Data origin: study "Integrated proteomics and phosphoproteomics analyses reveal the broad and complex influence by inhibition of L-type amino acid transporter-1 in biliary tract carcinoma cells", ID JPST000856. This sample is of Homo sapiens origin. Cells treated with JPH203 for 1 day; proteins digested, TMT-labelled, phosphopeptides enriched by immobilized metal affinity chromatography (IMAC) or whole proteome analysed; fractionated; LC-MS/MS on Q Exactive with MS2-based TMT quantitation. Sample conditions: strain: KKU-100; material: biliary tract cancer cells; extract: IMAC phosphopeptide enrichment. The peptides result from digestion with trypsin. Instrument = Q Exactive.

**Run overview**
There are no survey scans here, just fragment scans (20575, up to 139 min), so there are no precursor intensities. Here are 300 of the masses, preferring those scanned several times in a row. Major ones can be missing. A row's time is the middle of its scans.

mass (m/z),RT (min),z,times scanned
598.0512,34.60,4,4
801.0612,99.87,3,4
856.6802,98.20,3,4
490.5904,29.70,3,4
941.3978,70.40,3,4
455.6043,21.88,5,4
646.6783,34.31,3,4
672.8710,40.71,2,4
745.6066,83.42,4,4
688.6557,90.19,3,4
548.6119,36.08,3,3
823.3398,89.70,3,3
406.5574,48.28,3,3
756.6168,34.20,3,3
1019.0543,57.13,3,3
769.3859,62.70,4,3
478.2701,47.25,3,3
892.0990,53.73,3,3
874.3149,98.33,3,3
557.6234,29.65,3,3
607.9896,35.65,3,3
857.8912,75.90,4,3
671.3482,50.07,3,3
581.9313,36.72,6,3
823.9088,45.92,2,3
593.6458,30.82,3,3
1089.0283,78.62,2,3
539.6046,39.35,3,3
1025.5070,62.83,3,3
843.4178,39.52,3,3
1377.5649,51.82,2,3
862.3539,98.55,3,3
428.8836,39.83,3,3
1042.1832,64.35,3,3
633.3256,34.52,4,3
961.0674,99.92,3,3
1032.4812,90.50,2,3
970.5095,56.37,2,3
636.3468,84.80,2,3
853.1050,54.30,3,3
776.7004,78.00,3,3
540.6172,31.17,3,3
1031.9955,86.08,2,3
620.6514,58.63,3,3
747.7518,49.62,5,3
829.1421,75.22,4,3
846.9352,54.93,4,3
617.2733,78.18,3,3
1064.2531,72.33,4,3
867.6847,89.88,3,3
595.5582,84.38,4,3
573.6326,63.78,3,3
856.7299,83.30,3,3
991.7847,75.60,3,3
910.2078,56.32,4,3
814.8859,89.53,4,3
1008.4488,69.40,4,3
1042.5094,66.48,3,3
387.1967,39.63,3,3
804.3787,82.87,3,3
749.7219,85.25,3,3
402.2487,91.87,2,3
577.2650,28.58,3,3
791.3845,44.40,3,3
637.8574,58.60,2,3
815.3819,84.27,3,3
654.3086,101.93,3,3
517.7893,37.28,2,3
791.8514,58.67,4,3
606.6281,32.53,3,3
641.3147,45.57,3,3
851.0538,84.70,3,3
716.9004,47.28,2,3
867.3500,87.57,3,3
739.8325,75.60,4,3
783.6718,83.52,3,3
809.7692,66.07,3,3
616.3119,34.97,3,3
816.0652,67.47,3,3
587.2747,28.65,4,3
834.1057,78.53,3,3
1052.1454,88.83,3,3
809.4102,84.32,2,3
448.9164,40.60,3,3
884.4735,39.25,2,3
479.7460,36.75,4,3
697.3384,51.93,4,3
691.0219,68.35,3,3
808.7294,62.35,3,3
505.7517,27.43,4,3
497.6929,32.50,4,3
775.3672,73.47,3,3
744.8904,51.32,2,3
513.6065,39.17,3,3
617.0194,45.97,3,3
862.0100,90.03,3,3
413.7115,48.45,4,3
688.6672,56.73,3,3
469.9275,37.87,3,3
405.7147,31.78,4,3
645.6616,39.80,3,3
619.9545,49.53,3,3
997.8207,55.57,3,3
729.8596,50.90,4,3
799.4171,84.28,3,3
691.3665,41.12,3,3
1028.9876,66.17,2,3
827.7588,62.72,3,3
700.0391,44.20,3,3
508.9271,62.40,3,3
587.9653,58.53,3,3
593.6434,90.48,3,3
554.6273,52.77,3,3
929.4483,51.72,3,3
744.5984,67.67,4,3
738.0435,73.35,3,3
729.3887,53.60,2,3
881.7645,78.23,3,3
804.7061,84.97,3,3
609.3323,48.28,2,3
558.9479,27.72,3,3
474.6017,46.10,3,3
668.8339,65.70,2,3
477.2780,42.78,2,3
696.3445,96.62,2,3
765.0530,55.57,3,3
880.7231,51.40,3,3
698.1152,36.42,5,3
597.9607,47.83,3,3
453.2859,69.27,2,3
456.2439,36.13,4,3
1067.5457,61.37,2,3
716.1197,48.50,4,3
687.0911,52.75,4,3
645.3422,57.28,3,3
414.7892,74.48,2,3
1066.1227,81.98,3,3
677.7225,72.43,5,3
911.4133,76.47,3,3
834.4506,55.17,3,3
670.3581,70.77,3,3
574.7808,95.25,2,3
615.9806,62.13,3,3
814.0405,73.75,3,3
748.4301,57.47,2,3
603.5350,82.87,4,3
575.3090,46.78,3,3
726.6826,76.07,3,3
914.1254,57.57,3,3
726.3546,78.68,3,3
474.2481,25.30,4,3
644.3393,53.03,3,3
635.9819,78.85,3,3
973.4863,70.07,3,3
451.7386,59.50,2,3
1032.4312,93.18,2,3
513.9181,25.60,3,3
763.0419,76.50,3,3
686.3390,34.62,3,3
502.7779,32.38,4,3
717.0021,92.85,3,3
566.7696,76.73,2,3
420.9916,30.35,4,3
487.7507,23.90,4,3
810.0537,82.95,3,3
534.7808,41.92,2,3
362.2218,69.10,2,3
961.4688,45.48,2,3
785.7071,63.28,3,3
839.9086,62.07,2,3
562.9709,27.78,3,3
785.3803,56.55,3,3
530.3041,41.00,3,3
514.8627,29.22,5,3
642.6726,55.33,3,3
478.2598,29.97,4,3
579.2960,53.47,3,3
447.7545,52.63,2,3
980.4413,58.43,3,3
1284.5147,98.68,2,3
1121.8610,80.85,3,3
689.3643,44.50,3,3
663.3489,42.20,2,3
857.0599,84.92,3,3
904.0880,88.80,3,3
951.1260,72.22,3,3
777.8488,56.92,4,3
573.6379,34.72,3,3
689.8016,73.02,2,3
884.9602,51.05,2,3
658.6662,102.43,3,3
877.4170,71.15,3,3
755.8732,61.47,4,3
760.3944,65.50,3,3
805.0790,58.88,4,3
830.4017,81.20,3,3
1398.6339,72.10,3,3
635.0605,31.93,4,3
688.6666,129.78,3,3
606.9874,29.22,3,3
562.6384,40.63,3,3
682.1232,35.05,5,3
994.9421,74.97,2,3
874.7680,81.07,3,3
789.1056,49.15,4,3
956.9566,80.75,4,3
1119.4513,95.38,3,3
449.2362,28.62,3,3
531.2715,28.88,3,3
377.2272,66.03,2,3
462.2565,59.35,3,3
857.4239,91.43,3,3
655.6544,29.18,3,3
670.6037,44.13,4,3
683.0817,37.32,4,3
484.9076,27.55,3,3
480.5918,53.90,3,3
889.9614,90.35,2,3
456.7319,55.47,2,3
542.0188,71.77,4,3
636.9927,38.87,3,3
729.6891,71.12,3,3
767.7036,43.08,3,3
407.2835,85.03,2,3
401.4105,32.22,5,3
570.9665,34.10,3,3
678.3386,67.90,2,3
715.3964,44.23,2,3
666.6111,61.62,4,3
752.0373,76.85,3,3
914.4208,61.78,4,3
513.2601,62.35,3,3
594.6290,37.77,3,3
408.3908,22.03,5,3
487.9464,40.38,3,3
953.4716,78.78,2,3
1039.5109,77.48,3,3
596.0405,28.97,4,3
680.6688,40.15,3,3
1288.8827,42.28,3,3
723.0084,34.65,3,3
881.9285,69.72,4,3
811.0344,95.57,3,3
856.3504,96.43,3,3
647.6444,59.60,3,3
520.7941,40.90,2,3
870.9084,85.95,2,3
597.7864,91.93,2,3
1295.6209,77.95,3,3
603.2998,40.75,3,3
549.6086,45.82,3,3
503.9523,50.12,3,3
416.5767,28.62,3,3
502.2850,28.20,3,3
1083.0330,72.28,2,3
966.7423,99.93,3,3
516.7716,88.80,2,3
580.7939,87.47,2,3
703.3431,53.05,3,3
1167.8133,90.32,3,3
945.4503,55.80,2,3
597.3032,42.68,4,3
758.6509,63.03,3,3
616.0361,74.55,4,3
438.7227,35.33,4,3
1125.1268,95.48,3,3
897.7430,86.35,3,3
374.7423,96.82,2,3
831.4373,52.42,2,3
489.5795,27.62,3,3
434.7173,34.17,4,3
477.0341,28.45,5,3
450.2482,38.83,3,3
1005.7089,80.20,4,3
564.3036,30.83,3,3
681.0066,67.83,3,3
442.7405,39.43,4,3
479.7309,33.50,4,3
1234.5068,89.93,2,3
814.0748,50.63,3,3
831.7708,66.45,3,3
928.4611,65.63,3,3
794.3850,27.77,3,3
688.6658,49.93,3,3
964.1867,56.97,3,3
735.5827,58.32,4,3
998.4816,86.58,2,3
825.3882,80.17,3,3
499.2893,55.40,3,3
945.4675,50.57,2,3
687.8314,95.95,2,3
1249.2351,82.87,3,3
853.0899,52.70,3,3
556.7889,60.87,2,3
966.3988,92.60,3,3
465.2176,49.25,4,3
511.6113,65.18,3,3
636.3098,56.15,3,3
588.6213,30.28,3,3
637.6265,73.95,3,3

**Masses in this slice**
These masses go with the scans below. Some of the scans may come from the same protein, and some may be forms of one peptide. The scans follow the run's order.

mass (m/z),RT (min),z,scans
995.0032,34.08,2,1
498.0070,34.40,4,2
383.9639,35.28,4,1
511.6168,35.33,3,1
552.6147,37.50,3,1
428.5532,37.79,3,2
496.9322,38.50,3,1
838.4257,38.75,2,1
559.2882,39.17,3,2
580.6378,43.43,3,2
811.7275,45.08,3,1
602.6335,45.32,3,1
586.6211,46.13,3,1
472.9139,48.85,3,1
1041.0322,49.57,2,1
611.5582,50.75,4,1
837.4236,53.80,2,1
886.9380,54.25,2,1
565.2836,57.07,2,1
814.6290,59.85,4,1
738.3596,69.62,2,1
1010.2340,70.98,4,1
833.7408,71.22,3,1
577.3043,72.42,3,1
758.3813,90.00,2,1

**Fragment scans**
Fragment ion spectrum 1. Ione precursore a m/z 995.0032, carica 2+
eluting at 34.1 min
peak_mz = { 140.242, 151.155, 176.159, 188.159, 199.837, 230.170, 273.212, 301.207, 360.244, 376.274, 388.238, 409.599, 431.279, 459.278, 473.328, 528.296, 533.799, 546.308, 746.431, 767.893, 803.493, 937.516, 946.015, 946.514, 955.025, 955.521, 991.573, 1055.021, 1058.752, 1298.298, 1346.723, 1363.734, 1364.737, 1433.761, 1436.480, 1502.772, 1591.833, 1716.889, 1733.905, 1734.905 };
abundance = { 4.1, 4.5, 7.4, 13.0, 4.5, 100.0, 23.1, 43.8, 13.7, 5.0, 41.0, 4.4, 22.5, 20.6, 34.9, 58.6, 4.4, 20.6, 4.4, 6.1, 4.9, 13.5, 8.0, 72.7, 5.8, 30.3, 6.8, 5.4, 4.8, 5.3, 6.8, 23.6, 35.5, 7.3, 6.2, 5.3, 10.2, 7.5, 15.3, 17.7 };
Interpreted peaks: 376.27 = y1 +K(+229.16); 473.33 = y2 +P; 803.49 = y5 +SSR; 991.57 = y7 +ST; 1363.73 = y11; 301.21 = b1 +(+229.16)-A; 388.24 = b2 +S; 459.28 = b3 +A; 528.30 = b4-H3PO4; 273.21 = a1; 360.24 = a2; 431.28 = a3; 946.02 = parent-H3PO4++; 230.17 = tag ion; 1364.74 = y11 M+1
Peptide matches: {"(+229.16)-ASAS(+79.97)PSTSSTSSRPK(+229.16)": "strong, 90%", "(+229.16)-ASASPS(+79.97)TSSTSSRPK(+229.16)": "very weak, 5%"}
Localization is not certain.
From: Phosphatase and actin regulator 2 (PHACTR2, O75167)

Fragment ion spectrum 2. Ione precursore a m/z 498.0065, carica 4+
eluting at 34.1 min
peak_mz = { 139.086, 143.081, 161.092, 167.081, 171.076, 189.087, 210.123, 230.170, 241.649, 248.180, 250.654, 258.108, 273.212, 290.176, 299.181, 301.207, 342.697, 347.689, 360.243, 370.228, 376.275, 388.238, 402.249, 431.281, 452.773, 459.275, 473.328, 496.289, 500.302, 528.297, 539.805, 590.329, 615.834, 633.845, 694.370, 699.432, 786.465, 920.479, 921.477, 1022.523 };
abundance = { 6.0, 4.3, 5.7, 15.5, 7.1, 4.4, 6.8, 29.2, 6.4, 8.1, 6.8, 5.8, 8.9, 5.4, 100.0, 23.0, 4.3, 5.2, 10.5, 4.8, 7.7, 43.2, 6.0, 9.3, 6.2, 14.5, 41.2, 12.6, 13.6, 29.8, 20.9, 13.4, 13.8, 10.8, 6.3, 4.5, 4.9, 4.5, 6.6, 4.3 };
Same neutral mass as scan 1, at another charge and at about the same time. The peaks in common include scan 1's b1, b2, b3, y1 and y2.
Interpreted peaks: 376.28 = y1 +K(+229.16); 473.33 = y2 +P; 402.25 = y5++ +SSR; 452.77 = y6++ +T; 496.29 = y7++ +S; 539.81 = y8++ +S; 590.33 = y9++ +T; 633.85 = y10++ +S; 301.21 = b1 +(+229.16)-A; 388.24 = b2 +S; 459.28 = b3 +A; 699.43 = y4-NH3; 786.47 = y5-NH3; 370.23 = b2-H2O; 528.30 = b4-H3PO4; 273.21 = a1; 360.24 = a2; 431.28 = a3; 161.09 = ST-CO internal; 171.08 = ST-H2O internal; 189.09 = ST internal; 230.17 = tag ion
Peptide matches: {"(+229.16)-ASAS(+79.97)PSTSSTSSRPK(+229.16)": "very strong, 98%"}
From: Phosphatase and actin regulator 2 (PHACTR2, O75167)

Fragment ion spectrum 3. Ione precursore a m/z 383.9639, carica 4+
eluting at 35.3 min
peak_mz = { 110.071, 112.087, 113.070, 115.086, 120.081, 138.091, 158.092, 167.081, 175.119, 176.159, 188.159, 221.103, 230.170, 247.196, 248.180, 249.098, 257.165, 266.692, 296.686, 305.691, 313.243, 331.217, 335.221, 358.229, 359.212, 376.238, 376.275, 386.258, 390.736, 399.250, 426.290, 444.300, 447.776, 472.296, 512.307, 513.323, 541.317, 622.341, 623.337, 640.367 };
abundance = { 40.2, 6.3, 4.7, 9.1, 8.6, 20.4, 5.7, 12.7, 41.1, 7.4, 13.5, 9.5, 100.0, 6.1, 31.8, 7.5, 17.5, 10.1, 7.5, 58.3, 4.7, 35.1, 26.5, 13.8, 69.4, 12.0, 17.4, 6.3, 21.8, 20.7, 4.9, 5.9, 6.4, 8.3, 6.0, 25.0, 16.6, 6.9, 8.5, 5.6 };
Interpreted peaks: 175.12 = y1 +R; 266.69 = y2++ +K(+229.16); 335.22 = y3++ +H; 399.25 = y4++ +Q; 447.78 = y5++ +P; 359.21 = b1 +(+229.16)-E; 472.30 = b2 +L; 158.09 = y1-NH3; 390.74 = y4-NH3++; 541.32 = b3-H3PO4; 331.22 = a1; 444.30 = a2; 110.07 = immonium H; 112.09 = immonium R-NH3; 230.17 = tag ion
Peptide matches: {"(+229.16)-ELS(+79.97)PQHK(+229.16)R": "very strong, 99%"}
From: Leucine zipper protein 1 (LUZP1, Q86V48)

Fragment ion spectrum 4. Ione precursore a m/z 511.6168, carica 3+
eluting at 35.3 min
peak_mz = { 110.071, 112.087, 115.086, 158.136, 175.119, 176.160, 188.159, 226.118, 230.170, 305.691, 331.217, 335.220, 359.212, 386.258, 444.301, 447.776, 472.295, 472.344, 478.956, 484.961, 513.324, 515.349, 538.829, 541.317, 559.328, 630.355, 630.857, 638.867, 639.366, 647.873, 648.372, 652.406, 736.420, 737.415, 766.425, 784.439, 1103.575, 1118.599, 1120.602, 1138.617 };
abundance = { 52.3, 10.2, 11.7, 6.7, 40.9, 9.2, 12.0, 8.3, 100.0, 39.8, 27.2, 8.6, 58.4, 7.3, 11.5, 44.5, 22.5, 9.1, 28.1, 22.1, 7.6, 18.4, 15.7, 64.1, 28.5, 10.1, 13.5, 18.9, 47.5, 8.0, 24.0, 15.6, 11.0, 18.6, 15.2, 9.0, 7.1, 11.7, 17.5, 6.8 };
Same neutral mass as scan 3, in a different charge state and at about the same time. Recurring here: that scan's b1, b2, y1, y3++ and y5++.
Interpreted peaks: 175.12 = y1 +R; 335.22 = y3++ +HK(+229.16); 447.78 = y5++ +PQ; 359.21 = b1 +(+229.16)-E; 472.30 = b2 +L; 515.35 = y2-NH3; 652.41 = y3-NH3; 538.83 = y7-H3PO4++; 541.32 = b3-H3PO4; 766.43 = b5-H3PO4; 331.22 = a1; 444.30 = a2; 478.96 = parent-H3PO4+++; 226.12 = PQ internal; 110.07 = immonium H; 112.09 = immonium R-NH3; 230.17 = tag ion
Peptide matches: {"(+229.16)-ELS(+79.97)PQHK(+229.16)R": "very strong, 99%"}
From: Leucine zipper protein 1 (LUZP1, Q86V48)

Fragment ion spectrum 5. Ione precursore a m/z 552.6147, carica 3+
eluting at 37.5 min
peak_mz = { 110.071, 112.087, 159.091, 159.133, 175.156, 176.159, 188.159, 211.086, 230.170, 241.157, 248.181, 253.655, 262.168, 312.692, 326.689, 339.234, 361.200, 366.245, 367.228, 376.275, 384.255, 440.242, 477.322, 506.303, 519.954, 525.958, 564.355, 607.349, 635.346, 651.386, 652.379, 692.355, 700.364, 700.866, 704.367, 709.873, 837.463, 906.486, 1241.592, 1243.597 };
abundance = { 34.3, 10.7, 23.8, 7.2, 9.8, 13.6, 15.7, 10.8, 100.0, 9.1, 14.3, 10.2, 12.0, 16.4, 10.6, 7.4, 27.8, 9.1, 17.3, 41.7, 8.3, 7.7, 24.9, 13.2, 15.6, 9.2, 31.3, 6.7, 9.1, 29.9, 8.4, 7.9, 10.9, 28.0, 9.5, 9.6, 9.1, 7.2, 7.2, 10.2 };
Interpreted peaks: 376.28 = y1 +K(+229.16); 477.32 = y2 +T; 564.36 = y3 +S; 651.39 = y4 +S; 837.46 = y5 +W; 367.23 = b1 +(+229.16)-H; 262.17 = b2++ +R; 326.69 = b3++ +E; 906.49 = y6-H3PO4; 506.30 = b2-NH3; 253.66 = b2-NH3++; 635.35 = b3-NH3; 361.20 = b4-H3PO4++; 339.23 = a1; 519.95 = parent-H3PO4+++; 110.07 = immonium H; 112.09 = immonium R-NH3; 159.09 = immonium W; 230.17 = tag ion
Peptide matches: {"(+229.16)-HRES(+79.97)WSSTK(+229.16)": "very strong, 99%"}
From: Pre-mRNA cleavage complex 2 protein Pcf11 (PCF11, O94913)

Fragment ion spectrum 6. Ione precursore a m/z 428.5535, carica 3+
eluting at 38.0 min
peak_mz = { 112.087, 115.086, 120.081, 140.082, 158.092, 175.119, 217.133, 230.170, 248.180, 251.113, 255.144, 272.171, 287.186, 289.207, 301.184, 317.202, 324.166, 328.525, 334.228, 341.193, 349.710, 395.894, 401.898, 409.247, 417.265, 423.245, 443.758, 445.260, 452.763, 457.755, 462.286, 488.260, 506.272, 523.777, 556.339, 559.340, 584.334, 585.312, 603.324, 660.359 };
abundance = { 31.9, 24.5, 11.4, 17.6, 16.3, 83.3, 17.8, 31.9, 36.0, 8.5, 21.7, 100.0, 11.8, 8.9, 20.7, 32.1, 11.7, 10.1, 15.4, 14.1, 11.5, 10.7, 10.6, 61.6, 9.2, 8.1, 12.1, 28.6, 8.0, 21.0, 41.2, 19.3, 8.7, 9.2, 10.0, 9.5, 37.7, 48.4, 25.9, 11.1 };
Interpreted peaks: 175.12 = y1 +R; 272.17 = y2 +P; 317.20 = b1 +(+229.16)-S; 445.26 = b2 +Q; 301.18 = b3++ +R; 349.71 = b4++ +P; 423.25 = b5++ +F; 158.09 = y1-NH3; 255.14 = y2-NH3; 341.19 = y3-H3PO4; 488.26 = y4-H3PO4; 585.31 = y5-H3PO4; 584.33 = b3-NH3; 457.76 = b6-H3PO4++; 289.21 = a1; 417.27 = a2; 395.89 = parent-H3PO4+++; 112.09 = immonium R-NH3; 120.08 = immonium F; 230.17 = tag ion
Peptide matches: {"(+229.16)-SQRPFS(+79.97)PR": "very strong, 99%"}
From: Leucine zipper protein 1 (LUZP1, Q86V48)

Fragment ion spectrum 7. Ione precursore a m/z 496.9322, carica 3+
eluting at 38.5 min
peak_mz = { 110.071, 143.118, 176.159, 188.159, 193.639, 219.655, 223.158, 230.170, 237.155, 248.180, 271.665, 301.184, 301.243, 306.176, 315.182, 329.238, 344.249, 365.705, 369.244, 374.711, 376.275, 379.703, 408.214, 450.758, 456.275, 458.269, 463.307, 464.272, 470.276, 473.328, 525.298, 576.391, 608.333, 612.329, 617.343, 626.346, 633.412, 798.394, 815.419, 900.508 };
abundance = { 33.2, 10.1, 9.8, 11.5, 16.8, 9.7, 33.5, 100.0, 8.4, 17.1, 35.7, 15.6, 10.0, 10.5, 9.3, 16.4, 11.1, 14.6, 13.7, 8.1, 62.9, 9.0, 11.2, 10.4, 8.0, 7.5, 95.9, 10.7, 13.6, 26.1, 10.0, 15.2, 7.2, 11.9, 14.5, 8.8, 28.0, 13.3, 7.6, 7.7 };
Interpreted peaks: 376.28 = y1 +K(+229.16); 463.31 = y2 +S; 576.39 = y3 +L; 633.41 = y4 +G; 193.64 = b1++ +(+229.16)-R; 237.16 = b2++ +S; 456.28 = b2-NH3; 271.67 = b3-H3PO4++; 315.18 = b4-H3PO4++; 379.70 = b5-H3PO4++; 815.42 = b6-H3PO4; 408.21 = b6-H3PO4++; 464.27 = parent-H3PO4+++; 230.17 = tag ion
Peptide matches: {"(+229.16)-RSS(+79.97)SEGLSK(+229.16)": "strong, 90%"}
From: Leucine zipper protein 1 (LUZP1, Q86V48)

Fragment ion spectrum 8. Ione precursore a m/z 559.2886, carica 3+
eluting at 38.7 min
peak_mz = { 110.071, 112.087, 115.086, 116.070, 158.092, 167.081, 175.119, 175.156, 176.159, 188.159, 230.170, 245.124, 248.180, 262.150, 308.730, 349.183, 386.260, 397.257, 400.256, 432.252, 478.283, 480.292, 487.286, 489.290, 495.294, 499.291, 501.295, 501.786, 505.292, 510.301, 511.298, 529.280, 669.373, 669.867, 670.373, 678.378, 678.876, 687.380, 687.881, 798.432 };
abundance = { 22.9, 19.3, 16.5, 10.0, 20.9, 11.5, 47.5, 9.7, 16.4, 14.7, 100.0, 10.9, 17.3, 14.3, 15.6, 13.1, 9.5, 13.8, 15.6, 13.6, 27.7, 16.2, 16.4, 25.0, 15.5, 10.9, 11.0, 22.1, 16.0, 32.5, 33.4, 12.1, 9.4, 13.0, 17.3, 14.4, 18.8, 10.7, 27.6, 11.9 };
Interpreted peaks: 175.12 = y1 +R; 262.15 = y2 +S; 349.18 = y3 +S; 432.25 = b3++ +(+229.16)-M(+15.99)K(+229.16)E; 158.09 = y1-NH3; 245.12 = y2-NH3; 112.09 = immonium R-NH3; 230.17 = tag ion
Peptide matches: {"(+229.16)-M(+15.99)K(+229.16)ESS(+79.97)PLSSR": "moderate, 70%", "(+229.16)-M(+15.99)K(+229.16)ES(+79.97)SPLSSR": "very weak, 20%"}
Localization is not certain.
From: Phosphatidate phosphatase LPIN1 (LPIN1, Q14693)

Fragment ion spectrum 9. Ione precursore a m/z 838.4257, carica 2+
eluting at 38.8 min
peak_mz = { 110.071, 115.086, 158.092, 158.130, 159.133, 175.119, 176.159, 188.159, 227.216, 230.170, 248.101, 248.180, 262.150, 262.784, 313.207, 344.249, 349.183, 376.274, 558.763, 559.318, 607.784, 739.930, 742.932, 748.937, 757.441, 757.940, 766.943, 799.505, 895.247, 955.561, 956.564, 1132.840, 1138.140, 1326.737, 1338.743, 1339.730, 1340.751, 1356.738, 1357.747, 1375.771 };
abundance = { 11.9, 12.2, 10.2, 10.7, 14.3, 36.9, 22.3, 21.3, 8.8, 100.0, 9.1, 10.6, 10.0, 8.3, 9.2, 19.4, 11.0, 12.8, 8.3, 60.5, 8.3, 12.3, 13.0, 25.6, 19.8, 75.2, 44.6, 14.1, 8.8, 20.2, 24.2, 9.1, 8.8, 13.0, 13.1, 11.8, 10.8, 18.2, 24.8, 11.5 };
Interpreted peaks: 175.12 = y1 +R; 262.15 = y2 +S; 349.18 = y3 +S; 559.32 = y5 +PL; 158.09 = y1-NH3; 799.51 = b3-CH4SO; 230.17 = tag ion
Peptide matches: {"(+229.16)-M(+15.99)K(+229.16)ESS(+79.97)PLSSR": "moderate, 80%", "(+229.16)-M(+15.99)K(+229.16)ES(+79.97)SPLSSR": "very weak, 5%"}
Localization is not certain.
From: Phosphatidate phosphatase LPIN1 (LPIN1, Q14693)

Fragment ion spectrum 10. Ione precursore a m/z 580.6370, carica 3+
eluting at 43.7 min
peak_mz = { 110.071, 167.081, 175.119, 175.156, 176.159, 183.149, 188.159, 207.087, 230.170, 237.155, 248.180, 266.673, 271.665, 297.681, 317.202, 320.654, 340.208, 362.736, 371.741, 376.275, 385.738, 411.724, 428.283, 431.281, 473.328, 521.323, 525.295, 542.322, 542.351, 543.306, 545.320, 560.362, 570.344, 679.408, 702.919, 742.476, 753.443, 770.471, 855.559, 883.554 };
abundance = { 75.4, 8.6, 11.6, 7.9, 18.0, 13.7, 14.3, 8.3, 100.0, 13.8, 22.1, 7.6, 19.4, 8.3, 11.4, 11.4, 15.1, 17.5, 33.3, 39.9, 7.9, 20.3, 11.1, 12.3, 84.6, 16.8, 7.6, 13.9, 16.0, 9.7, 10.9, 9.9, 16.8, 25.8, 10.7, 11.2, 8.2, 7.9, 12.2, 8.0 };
Interpreted peaks: 376.28 = y1 +K(+229.16); 473.33 = y2 +P; 317.20 = b1 +(+229.16)-S; 237.16 = b2++ +R; 320.65 = b3++ +S(+79.97); 542.35 = y3-H3PO4; 679.41 = y4-H3PO4; 340.21 = y4-H3PO4++; 542.32 = b3-H3PO4; 271.67 = b3-H3PO4++; 110.07 = immonium H; 230.17 = tag ion
Peptide matches: {"(+229.16)-SRS(+79.97)PIIHS(+79.97)PK(+229.16)": "very strong, 98%"}
From: Pre-mRNA cleavage complex 2 protein Pcf11 (PCF11, O94913)

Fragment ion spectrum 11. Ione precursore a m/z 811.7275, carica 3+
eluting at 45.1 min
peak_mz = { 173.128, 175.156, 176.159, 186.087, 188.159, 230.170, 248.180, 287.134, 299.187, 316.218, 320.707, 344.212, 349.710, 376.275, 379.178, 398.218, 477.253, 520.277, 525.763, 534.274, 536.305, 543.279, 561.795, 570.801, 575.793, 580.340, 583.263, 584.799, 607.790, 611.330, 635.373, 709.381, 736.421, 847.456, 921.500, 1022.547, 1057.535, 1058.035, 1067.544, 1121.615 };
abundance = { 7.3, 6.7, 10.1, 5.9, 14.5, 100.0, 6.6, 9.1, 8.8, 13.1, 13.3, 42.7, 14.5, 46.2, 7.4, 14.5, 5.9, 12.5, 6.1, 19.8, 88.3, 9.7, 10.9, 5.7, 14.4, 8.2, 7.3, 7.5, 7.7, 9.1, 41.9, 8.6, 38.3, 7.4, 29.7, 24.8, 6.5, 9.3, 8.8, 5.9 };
Interpreted peaks: 376.28 = y1 +K(+229.16); 536.31 = y2 +C(+57.02); 635.37 = y3 +V; 736.42 = y4 +T; 921.50 = y6 +GQ; 1022.55 = y7 +T; 1121.62 = y8 +V; 344.21 = b1 +(+229.16)-N; 299.19 = b3++ +PR; 583.26 = b8++; 847.46 = y5-NH3; 580.34 = b3-NH3; 709.38 = b4-NH3; 398.22 = b5-H3PO4++; 477.25 = b7-H3PO4++; 1067.54 = b8-H3PO4; 534.27 = b8-H3PO4++; 607.79 = b9-H3PO4++; 316.22 = a1; 186.09 = GQ internal; 287.13 = TGQ internal; 230.17 = tag ion
Peptide matches: {"(+229.16)-NPRES(+79.97)TGNM(+15.99)VTGQTVC(+57.02)K(+229.16)": "strong, 95%"}
From: Condensin complex subunit 1 (NCAPD2, Q15021)

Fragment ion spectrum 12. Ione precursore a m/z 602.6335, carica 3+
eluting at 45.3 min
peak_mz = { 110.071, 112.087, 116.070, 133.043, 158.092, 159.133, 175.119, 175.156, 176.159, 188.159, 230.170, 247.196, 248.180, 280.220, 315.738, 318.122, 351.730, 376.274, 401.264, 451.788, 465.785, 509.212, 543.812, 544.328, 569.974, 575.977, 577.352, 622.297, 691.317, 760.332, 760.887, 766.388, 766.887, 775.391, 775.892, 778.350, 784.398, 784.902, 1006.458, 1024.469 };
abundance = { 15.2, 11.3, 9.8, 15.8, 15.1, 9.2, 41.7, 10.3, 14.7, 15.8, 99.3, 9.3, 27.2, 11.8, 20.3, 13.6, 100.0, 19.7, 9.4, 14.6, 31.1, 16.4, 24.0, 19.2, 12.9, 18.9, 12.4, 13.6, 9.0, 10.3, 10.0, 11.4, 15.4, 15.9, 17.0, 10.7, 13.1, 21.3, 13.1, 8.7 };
Interpreted peaks: 175.12 = y1 +R; 509.21 = y4 +SSC(+57.02); 622.30 = y5 +L; 351.73 = b2++ +(+229.16)-K(+229.16)D; 401.26 = b3++ +V; 465.79 = b4++ +E; 158.09 = y1-NH3; 318.12 = y2-NH3; 691.32 = y6-H3PO4; 778.35 = y7-H3PO4; 1006.46 = y9-H3PO4; 543.81 = b6-H3PO4++; 569.97 = parent-H3PO4+++; 112.09 = immonium R-NH3; 133.04 = immonium C(cam); 230.17 = tag ion
Peptide matches: {"(+229.16)-K(+229.16)DVESS(+79.97)LSSC(+57.02)R": "strong, 90%", "(+229.16)-K(+229.16)DVES(+79.97)SLSSC(+57.02)R": "very weak, 5%"}
Localization is not certain.
From: Phospholipid-transporting ATPase ABCA1 (ABCA1, O95477)

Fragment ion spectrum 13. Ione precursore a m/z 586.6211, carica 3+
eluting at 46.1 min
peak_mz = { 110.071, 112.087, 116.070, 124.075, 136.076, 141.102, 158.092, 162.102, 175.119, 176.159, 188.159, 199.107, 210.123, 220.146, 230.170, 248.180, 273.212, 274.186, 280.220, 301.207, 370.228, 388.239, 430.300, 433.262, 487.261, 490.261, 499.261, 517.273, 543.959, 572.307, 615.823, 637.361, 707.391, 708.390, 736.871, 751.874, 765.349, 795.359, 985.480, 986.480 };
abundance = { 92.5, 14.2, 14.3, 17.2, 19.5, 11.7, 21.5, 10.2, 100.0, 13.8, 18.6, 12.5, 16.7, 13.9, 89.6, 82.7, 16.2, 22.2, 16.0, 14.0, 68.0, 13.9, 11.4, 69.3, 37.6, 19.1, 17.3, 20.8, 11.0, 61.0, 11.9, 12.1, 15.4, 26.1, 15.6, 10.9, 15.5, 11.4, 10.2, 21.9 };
Interpreted peaks: 175.12 = y1 +R; 274.19 = y2 +V; 433.26 = b3++ +(+229.16)-K(+229.16)YD; 572.31 = b5++ +YD; 615.82 = b6++ +S; 158.09 = y1-NH3; 517.27 = y5-H3PO4; 795.36 = y7-H3PO4; 112.09 = immonium R-NH3; 136.08 = immonium Y; 230.17 = tag ion
Peptide matches: {"(+229.16)-K(+229.16)YDYDSSS(+79.97)VR": "weak, 55%", "(+229.16)-K(+229.16)YDYDSS(+79.97)SVR": "very weak, 35%", "(+229.16)-K(+229.16)YDYDS(+79.97)SSVR": "very weak, 5%"}
Localization is not certain.
From: Protein Niban 2 (NIBAN2, Q96TA1)

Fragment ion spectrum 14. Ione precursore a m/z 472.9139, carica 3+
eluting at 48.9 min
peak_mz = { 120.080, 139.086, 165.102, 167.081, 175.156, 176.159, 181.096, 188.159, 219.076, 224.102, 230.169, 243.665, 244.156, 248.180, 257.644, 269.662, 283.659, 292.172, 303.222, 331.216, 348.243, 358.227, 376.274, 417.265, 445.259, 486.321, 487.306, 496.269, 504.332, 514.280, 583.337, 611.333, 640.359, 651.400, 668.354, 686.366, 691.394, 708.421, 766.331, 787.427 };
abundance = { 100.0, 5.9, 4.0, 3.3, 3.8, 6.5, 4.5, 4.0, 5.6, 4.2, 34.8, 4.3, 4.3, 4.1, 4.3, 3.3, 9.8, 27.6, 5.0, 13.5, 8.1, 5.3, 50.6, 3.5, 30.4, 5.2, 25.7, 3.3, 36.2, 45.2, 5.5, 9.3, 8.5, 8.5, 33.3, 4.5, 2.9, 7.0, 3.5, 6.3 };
Interpreted peaks: 376.27 = y1 +K(+229.16); 504.33 = y2 +Q; 651.40 = y3 +F; 708.42 = y4 +G; 331.22 = b1 +(+229.16)-T; 445.26 = b2 +N; 766.33 = b5 +S(+79.97)PG; 486.32 = y2-H2O; 487.31 = y2-NH3; 244.16 = y2-NH3++; 691.39 = y4-NH3; 514.28 = b3-H3PO4; 611.33 = b4-H3PO4; 668.35 = b5-H3PO4; 303.22 = a1; 417.27 = a2; 120.08 = immonium F; 230.17 = tag ion
Peptide matches: {"(+229.16)-TNS(+79.97)PGFQK(+229.16)": "very strong, 99%"}
From: RNA-binding protein 26 (RBM26, Q5T8P6)

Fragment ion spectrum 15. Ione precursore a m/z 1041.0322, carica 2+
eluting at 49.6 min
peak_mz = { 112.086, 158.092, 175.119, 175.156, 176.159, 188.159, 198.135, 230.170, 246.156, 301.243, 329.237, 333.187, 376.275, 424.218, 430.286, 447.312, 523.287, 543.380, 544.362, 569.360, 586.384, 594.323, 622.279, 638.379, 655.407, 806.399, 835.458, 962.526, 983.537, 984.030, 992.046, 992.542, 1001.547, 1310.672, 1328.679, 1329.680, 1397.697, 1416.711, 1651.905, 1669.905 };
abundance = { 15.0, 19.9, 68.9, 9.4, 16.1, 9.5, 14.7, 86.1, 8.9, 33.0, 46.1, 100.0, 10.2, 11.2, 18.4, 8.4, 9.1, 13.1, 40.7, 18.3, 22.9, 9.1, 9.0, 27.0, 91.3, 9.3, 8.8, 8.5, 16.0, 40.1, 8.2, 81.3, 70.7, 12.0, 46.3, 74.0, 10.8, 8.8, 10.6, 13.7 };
Interpreted peaks: 175.12 = y1 +R; 246.16 = y2 +A; 333.19 = y3 +S; 622.28 = y6 +SSD; 806.40 = y8 +AI; 1328.68 = y13; 329.24 = b1 +(+229.16)-V; 430.29 = b2 +T; 586.38 = b3 +R; 158.09 = y1-NH3; 1310.67 = y13-H2O; 1397.70 = y14-H3PO4; 569.36 = b3-NH3; 655.41 = b4-H3PO4; 1329.68 = b10-NH3; 301.24 = a1; 992.05 = parent-H3PO4++; 424.22 = PPTQ internal; 523.29 = PPTQV internal; 594.32 = PPTQVA internal; 112.09 = immonium R-NH3; 230.17 = tag ion
Peptide matches: {"(+229.16)-VTRS(+79.97)PPTQVAISSDSAR": "very strong, 98%"}
From: Coiled-coil domain-containing protein 9B (CCDC9B, Q6ZUT6)

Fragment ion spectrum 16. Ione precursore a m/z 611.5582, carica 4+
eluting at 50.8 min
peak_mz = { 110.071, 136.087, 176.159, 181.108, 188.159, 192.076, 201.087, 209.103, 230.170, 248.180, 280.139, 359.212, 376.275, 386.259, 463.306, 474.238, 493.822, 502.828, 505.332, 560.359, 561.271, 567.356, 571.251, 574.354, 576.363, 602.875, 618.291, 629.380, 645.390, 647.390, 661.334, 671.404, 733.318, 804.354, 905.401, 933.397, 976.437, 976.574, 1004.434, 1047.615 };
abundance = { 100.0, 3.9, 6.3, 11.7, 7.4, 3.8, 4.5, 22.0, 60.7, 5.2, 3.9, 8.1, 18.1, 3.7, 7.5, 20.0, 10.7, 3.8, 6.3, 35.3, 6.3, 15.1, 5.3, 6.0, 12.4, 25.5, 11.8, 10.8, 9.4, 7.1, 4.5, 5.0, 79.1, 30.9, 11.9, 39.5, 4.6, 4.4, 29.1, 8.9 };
Interpreted peaks: 376.28 = y1 +K(+229.16); 463.31 = y2 +S; 560.36 = y3 +P; 359.21 = b1 +(+229.16)-E; 474.24 = b2 +D; 561.27 = b3 +S; 618.29 = b4 +G; 733.32 = b5 +D; 804.35 = b6 +A; 933.40 = b7 +E; 1004.43 = b8 +A; 571.25 = b9++ +H; 629.38 = y4-H3PO4; 493.82 = y5-H3PO4++; 567.36 = y6-H3PO4++; 602.88 = y7-H3PO4++; 671.40 = y8-H3PO4++; 905.40 = a7; 976.44 = a8; 181.11 = AH-CO internal; 201.09 = AE internal; 209.10 = AH internal; 280.14 = AHA internal; 505.33 = FK(+229.16) internal; 110.07 = immonium H; 230.17 = tag ion
Peptide matches: {"(+229.16)-EDSGDAEAHAFK(+229.16)S(+79.97)PSK(+229.16)": "very strong, 99%"}
From: Bromodomain-containing protein 7 (BRD7, Q9NPI1)

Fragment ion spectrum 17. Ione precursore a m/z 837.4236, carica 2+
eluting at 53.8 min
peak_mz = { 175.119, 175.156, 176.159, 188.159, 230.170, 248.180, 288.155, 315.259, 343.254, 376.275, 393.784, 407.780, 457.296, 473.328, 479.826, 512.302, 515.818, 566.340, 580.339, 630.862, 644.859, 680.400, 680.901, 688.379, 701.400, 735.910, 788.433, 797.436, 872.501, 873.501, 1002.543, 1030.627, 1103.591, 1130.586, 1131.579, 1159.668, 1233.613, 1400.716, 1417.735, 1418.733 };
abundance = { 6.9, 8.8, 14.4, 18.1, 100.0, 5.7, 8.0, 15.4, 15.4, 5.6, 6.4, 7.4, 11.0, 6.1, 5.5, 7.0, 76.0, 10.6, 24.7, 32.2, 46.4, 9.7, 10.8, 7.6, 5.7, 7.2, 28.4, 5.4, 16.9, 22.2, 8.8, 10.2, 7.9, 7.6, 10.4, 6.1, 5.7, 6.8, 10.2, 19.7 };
Interpreted peaks: 343.25 = b1 +(+229.16)-L; 457.30 = b2 +N; 1030.63 = b5 +K(+229.16)TD; 515.82 = b5++; 1159.67 = b6 +E; 580.34 = b6++; 644.86 = b7++ +E; 701.40 = b8++ +I; 288.16 = y3-H3PO4; 1233.61 = y9-H3PO4; 735.91 = b9-H3PO4++; 315.26 = a1; 788.43 = parent-H3PO4++; 688.38 = NK(+229.16)TD internal; 230.17 = tag ion
Peptide matches: {"(+229.16)-LNK(+229.16)TDEEIS(+79.97)S": "very strong, 98%"}
From: Syntaxin-binding protein 1 (STXBP1, P61764)

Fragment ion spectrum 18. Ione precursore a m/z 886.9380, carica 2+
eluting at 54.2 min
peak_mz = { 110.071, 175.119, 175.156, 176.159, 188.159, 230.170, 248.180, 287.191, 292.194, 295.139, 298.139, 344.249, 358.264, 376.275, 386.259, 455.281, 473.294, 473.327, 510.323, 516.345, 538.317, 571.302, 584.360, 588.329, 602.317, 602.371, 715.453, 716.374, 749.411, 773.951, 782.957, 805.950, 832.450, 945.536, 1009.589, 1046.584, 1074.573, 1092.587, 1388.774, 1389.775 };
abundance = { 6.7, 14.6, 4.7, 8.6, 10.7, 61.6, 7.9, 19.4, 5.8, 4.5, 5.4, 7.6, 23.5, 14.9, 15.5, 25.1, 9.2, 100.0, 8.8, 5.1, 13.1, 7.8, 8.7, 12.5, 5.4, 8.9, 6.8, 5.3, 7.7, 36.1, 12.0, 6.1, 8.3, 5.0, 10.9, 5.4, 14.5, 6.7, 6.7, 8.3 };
Interpreted peaks: 376.28 = y1 +K(+229.16); 473.33 = y2 +P; 602.37 = y3 +E; 715.45 = y4 +L; 287.19 = b1 +(+229.16)-G; 386.26 = b2 +V; 584.36 = y3-H2O; 1009.59 = y7-CH4SO; 455.28 = b3-H3PO4; 602.32 = b4-H3PO4; 358.26 = a2; 230.17 = tag ion
Peptide matches: {"(+229.16)-GVS(+79.97)M(+15.99)PNM(+15.99)LEPK(+229.16)": "very strong, 99%"}
From: Actin-binding LIM protein 1 (ABLIM1, O14639)

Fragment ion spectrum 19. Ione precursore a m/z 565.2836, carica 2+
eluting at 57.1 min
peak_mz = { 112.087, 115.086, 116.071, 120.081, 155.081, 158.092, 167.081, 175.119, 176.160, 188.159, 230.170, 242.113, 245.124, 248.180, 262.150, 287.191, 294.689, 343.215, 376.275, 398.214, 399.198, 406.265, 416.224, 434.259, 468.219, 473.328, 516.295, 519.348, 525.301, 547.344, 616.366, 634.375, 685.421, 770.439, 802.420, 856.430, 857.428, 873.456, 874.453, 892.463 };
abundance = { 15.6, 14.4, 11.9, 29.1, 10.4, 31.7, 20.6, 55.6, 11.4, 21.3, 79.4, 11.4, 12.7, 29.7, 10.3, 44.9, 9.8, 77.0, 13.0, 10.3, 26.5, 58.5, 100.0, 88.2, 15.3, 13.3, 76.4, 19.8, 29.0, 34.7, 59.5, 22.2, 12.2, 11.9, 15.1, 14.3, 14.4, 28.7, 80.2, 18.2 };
Interpreted peaks: 175.12 = y1 +R; 262.15 = y2 +S; 416.22 = y4 +PG; 287.19 = b1 +(+229.16)-G; 434.26 = b2 +F; 547.34 = b3 +L; 158.09 = y1-NH3; 245.12 = y2-NH3; 398.21 = y4-H2O; 399.20 = y4-NH3; 616.37 = b4-H3PO4; 770.44 = b6-H3PO4; 406.27 = a2; 519.35 = a3; 516.30 = parent-H3PO4++; 155.08 = PG internal; 242.11 = PGS internal; 112.09 = immonium R-NH3; 120.08 = immonium F; 230.17 = tag ion
Peptide matches: {"(+229.16)-GFLS(+79.97)PGSR": "very strong, 99%"}
From: Telomere-associated protein RIF1 (RIF1, Q5UIP0)

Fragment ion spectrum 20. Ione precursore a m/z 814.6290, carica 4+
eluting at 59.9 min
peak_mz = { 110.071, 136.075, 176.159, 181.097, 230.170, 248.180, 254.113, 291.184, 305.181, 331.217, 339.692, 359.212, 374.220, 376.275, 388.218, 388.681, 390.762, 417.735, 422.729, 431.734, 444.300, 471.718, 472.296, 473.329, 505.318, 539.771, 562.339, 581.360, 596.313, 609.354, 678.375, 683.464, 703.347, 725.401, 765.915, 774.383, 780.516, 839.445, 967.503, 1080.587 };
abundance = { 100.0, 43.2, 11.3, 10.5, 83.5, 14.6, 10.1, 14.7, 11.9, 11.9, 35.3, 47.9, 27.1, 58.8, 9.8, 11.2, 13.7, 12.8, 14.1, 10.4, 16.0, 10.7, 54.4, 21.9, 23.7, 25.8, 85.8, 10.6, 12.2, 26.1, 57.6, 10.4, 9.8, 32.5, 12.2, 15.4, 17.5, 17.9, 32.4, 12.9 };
Interpreted peaks: 376.28 = y1 +K(+229.16); 505.32 = y2 +E; 562.34 = y3 +G; 725.40 = y4 +Y; 839.45 = y5 +N; 967.50 = y7 +GA; 1080.59 = y8 +L; 359.21 = b1 +(+229.16)-E; 472.30 = b2 +L; 609.35 = b3 +H; 305.18 = b3++; 388.68 = b4++ +S(+79.97); 678.38 = b4-H3PO4; 339.69 = b4-H3PO4++; 388.22 = b5-H3PO4++; 431.73 = b6-H3PO4++; 471.72 = b6-H2O++; 539.77 = b8-H3PO4++; 596.31 = b9-H3PO4++; 331.22 = a1; 444.30 = a2; 581.36 = a3; 110.07 = immonium H; 136.08 = immonium Y; 230.17 = tag ion
Peptide matches: {"(+229.16)-ELHS(+79.97)PSSELSSC(+57.02)SHEQALGANYGEK(+229.16)": "very strong, 99%"}
From: ETS translocation variant 5 (ETV5, P41161)

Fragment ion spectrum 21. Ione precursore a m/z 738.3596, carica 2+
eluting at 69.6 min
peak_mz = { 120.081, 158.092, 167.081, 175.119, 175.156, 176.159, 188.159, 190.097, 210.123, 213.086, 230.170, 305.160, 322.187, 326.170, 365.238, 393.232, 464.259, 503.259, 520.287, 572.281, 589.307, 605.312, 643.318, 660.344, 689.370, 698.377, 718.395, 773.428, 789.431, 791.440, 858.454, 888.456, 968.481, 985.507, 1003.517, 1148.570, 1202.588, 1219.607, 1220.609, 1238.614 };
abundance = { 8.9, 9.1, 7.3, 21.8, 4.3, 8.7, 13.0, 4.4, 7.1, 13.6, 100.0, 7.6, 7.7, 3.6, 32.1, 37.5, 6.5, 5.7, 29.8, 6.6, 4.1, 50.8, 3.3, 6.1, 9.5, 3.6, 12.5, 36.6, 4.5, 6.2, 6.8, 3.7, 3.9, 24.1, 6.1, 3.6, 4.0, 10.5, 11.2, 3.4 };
Interpreted peaks: 175.12 = y1 +R; 322.19 = y2 +F; 520.29 = y4 +PT; 393.23 = b1 +(+229.16)-Y; 605.31 = b3 +PD; 718.40 = b4 +I; 789.43 = b5 +A; 158.09 = y1-NH3; 305.16 = y2-NH3; 503.26 = y4-NH3; 589.31 = y5-H3PO4; 660.34 = y6-H3PO4; 773.43 = y7-H3PO4; 888.46 = y8-H3PO4; 985.51 = y9-H3PO4; 858.45 = b6-H3PO4; 365.24 = a1; 689.37 = parent-H3PO4++; 213.09 = PD internal; 326.17 = PDI internal; 120.08 = immonium F; 230.17 = tag ion
Peptide matches: {"(+229.16)-YPDIAS(+79.97)PTFR": "very strong, 99%"}
From: Neuron navigator 3 (NAV3, Q8IVL0)

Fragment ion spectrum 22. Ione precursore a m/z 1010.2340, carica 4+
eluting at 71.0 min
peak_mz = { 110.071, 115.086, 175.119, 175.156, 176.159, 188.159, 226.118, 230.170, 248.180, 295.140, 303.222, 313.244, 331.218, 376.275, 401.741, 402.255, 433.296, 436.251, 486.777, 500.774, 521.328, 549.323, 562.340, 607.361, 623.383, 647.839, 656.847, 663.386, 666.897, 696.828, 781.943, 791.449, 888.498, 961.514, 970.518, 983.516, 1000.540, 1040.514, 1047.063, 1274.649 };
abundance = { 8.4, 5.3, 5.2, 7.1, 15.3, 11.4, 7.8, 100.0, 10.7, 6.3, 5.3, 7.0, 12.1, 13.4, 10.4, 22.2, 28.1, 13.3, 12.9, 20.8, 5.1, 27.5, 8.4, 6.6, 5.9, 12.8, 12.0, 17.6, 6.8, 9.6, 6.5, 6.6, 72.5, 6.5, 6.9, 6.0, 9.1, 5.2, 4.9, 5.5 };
Interpreted peaks: 376.28 = y1 +K(+229.16); 433.30 = y2 +G; 562.34 = y3 +E; 663.39 = y4 +T; 791.45 = y5 +Q; 888.50 = y6 +P; 623.38 = y7++ +K(+229.16); 666.90 = y8++ +S; 781.94 = y10++ +TE; 1274.65 = y19++; 331.22 = b1 +(+229.16)-T; 402.26 = b2 +A; 549.32 = b3 +F; 401.74 = b5++ +PR; 436.25 = b6-H3PO4++; 1000.54 = b7-H3PO4; 500.77 = b7-H3PO4++; 696.83 = b10-H3PO4++; 303.22 = a1; 521.33 = a3; 226.12 = PQ internal; 230.17 = tag ion
Peptide matches: {"(+229.16)-TAFPRS(+79.97)EPQS(+79.97)PTEELSEAETESK(+229.16)PQTEGK(+229.16)": "strong, 85%", "(+229.16)-TAFPRS(+79.97)EPQSPTEELS(+79.97)EAETESK(+229.16)PQTEGK(+229.16)": "very weak, 5%"}
Localization is not certain.
From: Sorting nexin-19 (SNX19, Q92543)

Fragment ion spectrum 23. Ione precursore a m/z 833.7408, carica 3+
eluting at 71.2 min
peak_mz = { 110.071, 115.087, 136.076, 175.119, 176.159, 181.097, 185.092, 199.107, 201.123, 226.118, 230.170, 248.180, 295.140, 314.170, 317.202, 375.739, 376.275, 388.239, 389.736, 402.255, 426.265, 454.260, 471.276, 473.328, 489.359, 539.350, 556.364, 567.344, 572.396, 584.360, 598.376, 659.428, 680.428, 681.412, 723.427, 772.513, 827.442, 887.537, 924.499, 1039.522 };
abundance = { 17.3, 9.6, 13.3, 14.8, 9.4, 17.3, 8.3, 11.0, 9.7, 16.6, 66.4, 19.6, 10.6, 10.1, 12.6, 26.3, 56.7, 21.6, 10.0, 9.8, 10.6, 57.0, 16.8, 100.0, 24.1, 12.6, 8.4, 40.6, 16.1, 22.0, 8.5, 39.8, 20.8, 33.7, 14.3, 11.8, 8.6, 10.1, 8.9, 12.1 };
Interpreted peaks: 376.28 = y1 +K(+229.16); 489.36 = y2 +L; 723.43 = y4 +SM(+15.99); 317.20 = b1 +(+229.16)-S; 454.26 = b2 +H; 567.34 = b3 +I; 680.43 = b4 +L; 924.50 = b6 +ED; 1039.52 = b7 +D; 572.40 = y3-CH4SO; 659.43 = y4-CH4SO; 772.51 = y5-CH4SO; 887.54 = y6-CH4SO; 426.27 = a2; 539.35 = a3; 110.07 = immonium H; 230.17 = tag ion
Peptide matches: {"(+229.16)-SHILEDDENS(+79.97)VDISM(+15.99)LK(+229.16)": "strong, 95%"}
From: WD repeat and HMG-box DNA-binding protein 1 (WDHD1, O75717)

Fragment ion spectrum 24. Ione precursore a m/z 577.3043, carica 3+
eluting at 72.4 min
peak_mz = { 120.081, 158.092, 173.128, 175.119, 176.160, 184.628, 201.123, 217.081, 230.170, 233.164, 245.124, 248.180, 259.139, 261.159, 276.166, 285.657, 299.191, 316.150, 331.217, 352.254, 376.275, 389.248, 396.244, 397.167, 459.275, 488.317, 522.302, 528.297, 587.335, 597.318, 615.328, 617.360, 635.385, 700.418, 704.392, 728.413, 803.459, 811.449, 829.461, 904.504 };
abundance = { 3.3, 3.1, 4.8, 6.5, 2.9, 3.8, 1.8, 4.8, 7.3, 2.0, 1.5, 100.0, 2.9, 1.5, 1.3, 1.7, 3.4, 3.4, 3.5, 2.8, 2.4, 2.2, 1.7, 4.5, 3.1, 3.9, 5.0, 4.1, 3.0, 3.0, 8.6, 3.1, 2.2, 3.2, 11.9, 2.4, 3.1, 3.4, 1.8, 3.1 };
Interpreted peaks: 175.12 = y1 +R; 276.17 = y2 +T; 389.25 = y3 +L; 488.32 = y4 +V; 617.36 = y5 +E; 704.39 = y6 +S; 803.46 = y7 +V; 904.50 = y8 +T; 331.22 = b1 +(+229.16)-T; 459.28 = b2 +Q; 158.09 = y1-NH3; 259.14 = y2-NH3; 528.30 = b3-H3PO4; 615.33 = b4-H3PO4; 728.41 = b5-H3PO4; 829.46 = b6-H3PO4; 316.15 = VSE internal; 230.17 = tag ion
Peptide matches: {"(+229.16)-TQS(+79.97)SLTVSEVLTR": "moderate, 75%", "(+229.16)-TQSS(+79.97)LTVSEVLTR": "very weak, 25%"}
Localization is not certain.
From: Leucine zipper protein 1 (LUZP1, Q86V48)

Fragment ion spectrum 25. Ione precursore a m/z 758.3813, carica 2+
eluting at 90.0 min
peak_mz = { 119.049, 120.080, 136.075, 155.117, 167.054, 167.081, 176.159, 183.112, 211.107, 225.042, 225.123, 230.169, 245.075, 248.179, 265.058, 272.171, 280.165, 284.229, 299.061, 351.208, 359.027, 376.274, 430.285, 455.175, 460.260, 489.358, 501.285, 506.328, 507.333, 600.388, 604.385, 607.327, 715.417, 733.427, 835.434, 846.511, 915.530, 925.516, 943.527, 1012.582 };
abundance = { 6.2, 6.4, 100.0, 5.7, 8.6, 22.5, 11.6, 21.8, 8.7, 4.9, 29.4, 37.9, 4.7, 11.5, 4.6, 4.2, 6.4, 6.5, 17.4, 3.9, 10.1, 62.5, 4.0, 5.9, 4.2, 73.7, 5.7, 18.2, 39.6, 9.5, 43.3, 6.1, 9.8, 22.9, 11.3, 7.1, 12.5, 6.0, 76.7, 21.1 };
Interpreted peaks: 376.27 = y1 +K(+229.16); 489.36 = y2 +L; 604.39 = y3 +D; 733.43 = y4 +E; 846.51 = y5 +L; 715.42 = y4-H2O; 915.53 = y6-H3PO4; 1012.58 = y7-H3PO4; 225.12 = b2-H2O; 245.08 = ED internal; 265.06 = PS(+79.97) internal; 136.08 = immonium Y; 230.17 = tag ion
Peptide matches: {"(+42.01)-SLYPS(+79.97)LEDLK(+229.16)": "very strong, 98%"}
From: Syntenin-1 (SDCBP, O00560) (or a close relative)

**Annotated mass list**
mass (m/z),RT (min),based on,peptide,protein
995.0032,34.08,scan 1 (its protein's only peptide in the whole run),(+229.16)-ASAS(+79.97)PSTSSTSSRPK(+229.16) (site uncertain),PHACTR2 (rests on one peptide)
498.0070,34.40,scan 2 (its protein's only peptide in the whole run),(+229.16)-ASAS(+79.97)PSTSSTSSRPK(+229.16),PHACTR2 (rests on one peptide)
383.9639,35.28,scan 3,(+229.16)-ELS(+79.97)PQHK(+229.16)R,LUZP1
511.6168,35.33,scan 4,(+229.16)-ELS(+79.97)PQHK(+229.16)R,LUZP1
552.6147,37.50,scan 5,(+229.16)-HRES(+79.97)WSSTK(+229.16),PCF11
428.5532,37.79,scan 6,(+229.16)-SQRPFS(+79.97)PR,LUZP1
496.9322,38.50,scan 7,(+229.16)-RSS(+79.97)SEGLSK(+229.16),LUZP1
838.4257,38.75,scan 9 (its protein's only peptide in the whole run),(+229.16)-M(+15.99)K(+229.16)ESS(+79.97)PLSSR (site uncertain),LPIN1 (rests on one peptide)
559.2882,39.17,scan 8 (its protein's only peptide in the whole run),(+229.16)-M(+15.99)K(+229.16)ESS(+79.97)PLSSR (site uncertain),LPIN1 (rests on one peptide)
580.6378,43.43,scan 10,(+229.16)-SRS(+79.97)PIIHS(+79.97)PK(+229.16),PCF11
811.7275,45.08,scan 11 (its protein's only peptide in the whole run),(+229.16)-NPRES(+79.97)TGNM(+15.99)VTGQTVC(+57.02)K(+229.16),NCAPD2 (rests on one peptide)
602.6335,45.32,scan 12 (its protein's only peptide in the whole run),(+229.16)-K(+229.16)DVESS(+79.97)LSSC(+57.02)R (site uncertain),ABCA1 (rests on one peptide)
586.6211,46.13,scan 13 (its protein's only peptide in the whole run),(+229.16)-K(+229.16)YDYDSSS(+79.97)VR (site uncertain),NIBAN2 (rests on one peptide)
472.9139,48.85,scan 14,(+229.16)-TNS(+79.97)PGFQK(+229.16),RBM26
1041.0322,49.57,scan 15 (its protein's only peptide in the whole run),(+229.16)-VTRS(+79.97)PPTQVAISSDSAR,CCDC9B (rests on one peptide)
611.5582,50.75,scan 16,(+229.16)-EDSGDAEAHAFK(+229.16)S(+79.97)PSK(+229.16),BRD7
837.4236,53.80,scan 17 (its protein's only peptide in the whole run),(+229.16)-LNK(+229.16)TDEEIS(+79.97)S,STXBP1 (rests on one peptide)
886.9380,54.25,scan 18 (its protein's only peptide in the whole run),(+229.16)-GVS(+79.97)M(+15.99)PNM(+15.99)LEPK(+229.16),ABLIM1 (rests on one peptide)
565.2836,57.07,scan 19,(+229.16)-GFLS(+79.97)PGSR,RIF1
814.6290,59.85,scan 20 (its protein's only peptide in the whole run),(+229.16)-ELHS(+79.97)PSSELSSC(+57.02)SHEQALGANYGEK(+229.16),ETV5 (rests on one peptide)
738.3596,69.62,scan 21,(+229.16)-YPDIAS(+79.97)PTFR,NAV3
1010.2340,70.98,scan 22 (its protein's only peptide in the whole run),(+229.16)-TAFPRS(+79.97)EPQS(+79.97)PTEELSEAETESK(+229.16)PQTEGK(+229.16) (site uncertain),SNX19 (rests on one peptide)
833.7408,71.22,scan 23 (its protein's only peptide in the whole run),(+229.16)-SHILEDDENS(+79.97)VDISM(+15.99)LK(+229.16),WDHD1 (rests on one peptide)
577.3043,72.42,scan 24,(+229.16)-TQS(+79.97)SLTVSEVLTR (site uncertain),LUZP1
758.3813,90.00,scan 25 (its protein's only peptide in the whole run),(+42.01)-SLYPS(+79.97)LEDLK(+229.16),SDCBP (or a close relative) (rests on one peptide)

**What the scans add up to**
- Scans 3, 4, 6, 7 and 24: 4 peptides of Leucine zipper protein 1 (LUZP1, Q86V48). These scans cover residues 392-399, 572-580, 740-747 and 993-1005 of its 1076 residues.
- Scans 5 and 10: 2 peptides of Pre-mRNA cleavage complex 2 protein Pcf11 (PCF11, O94913). These scans cover residues 487-496 and 621-629 of its 1555 residues.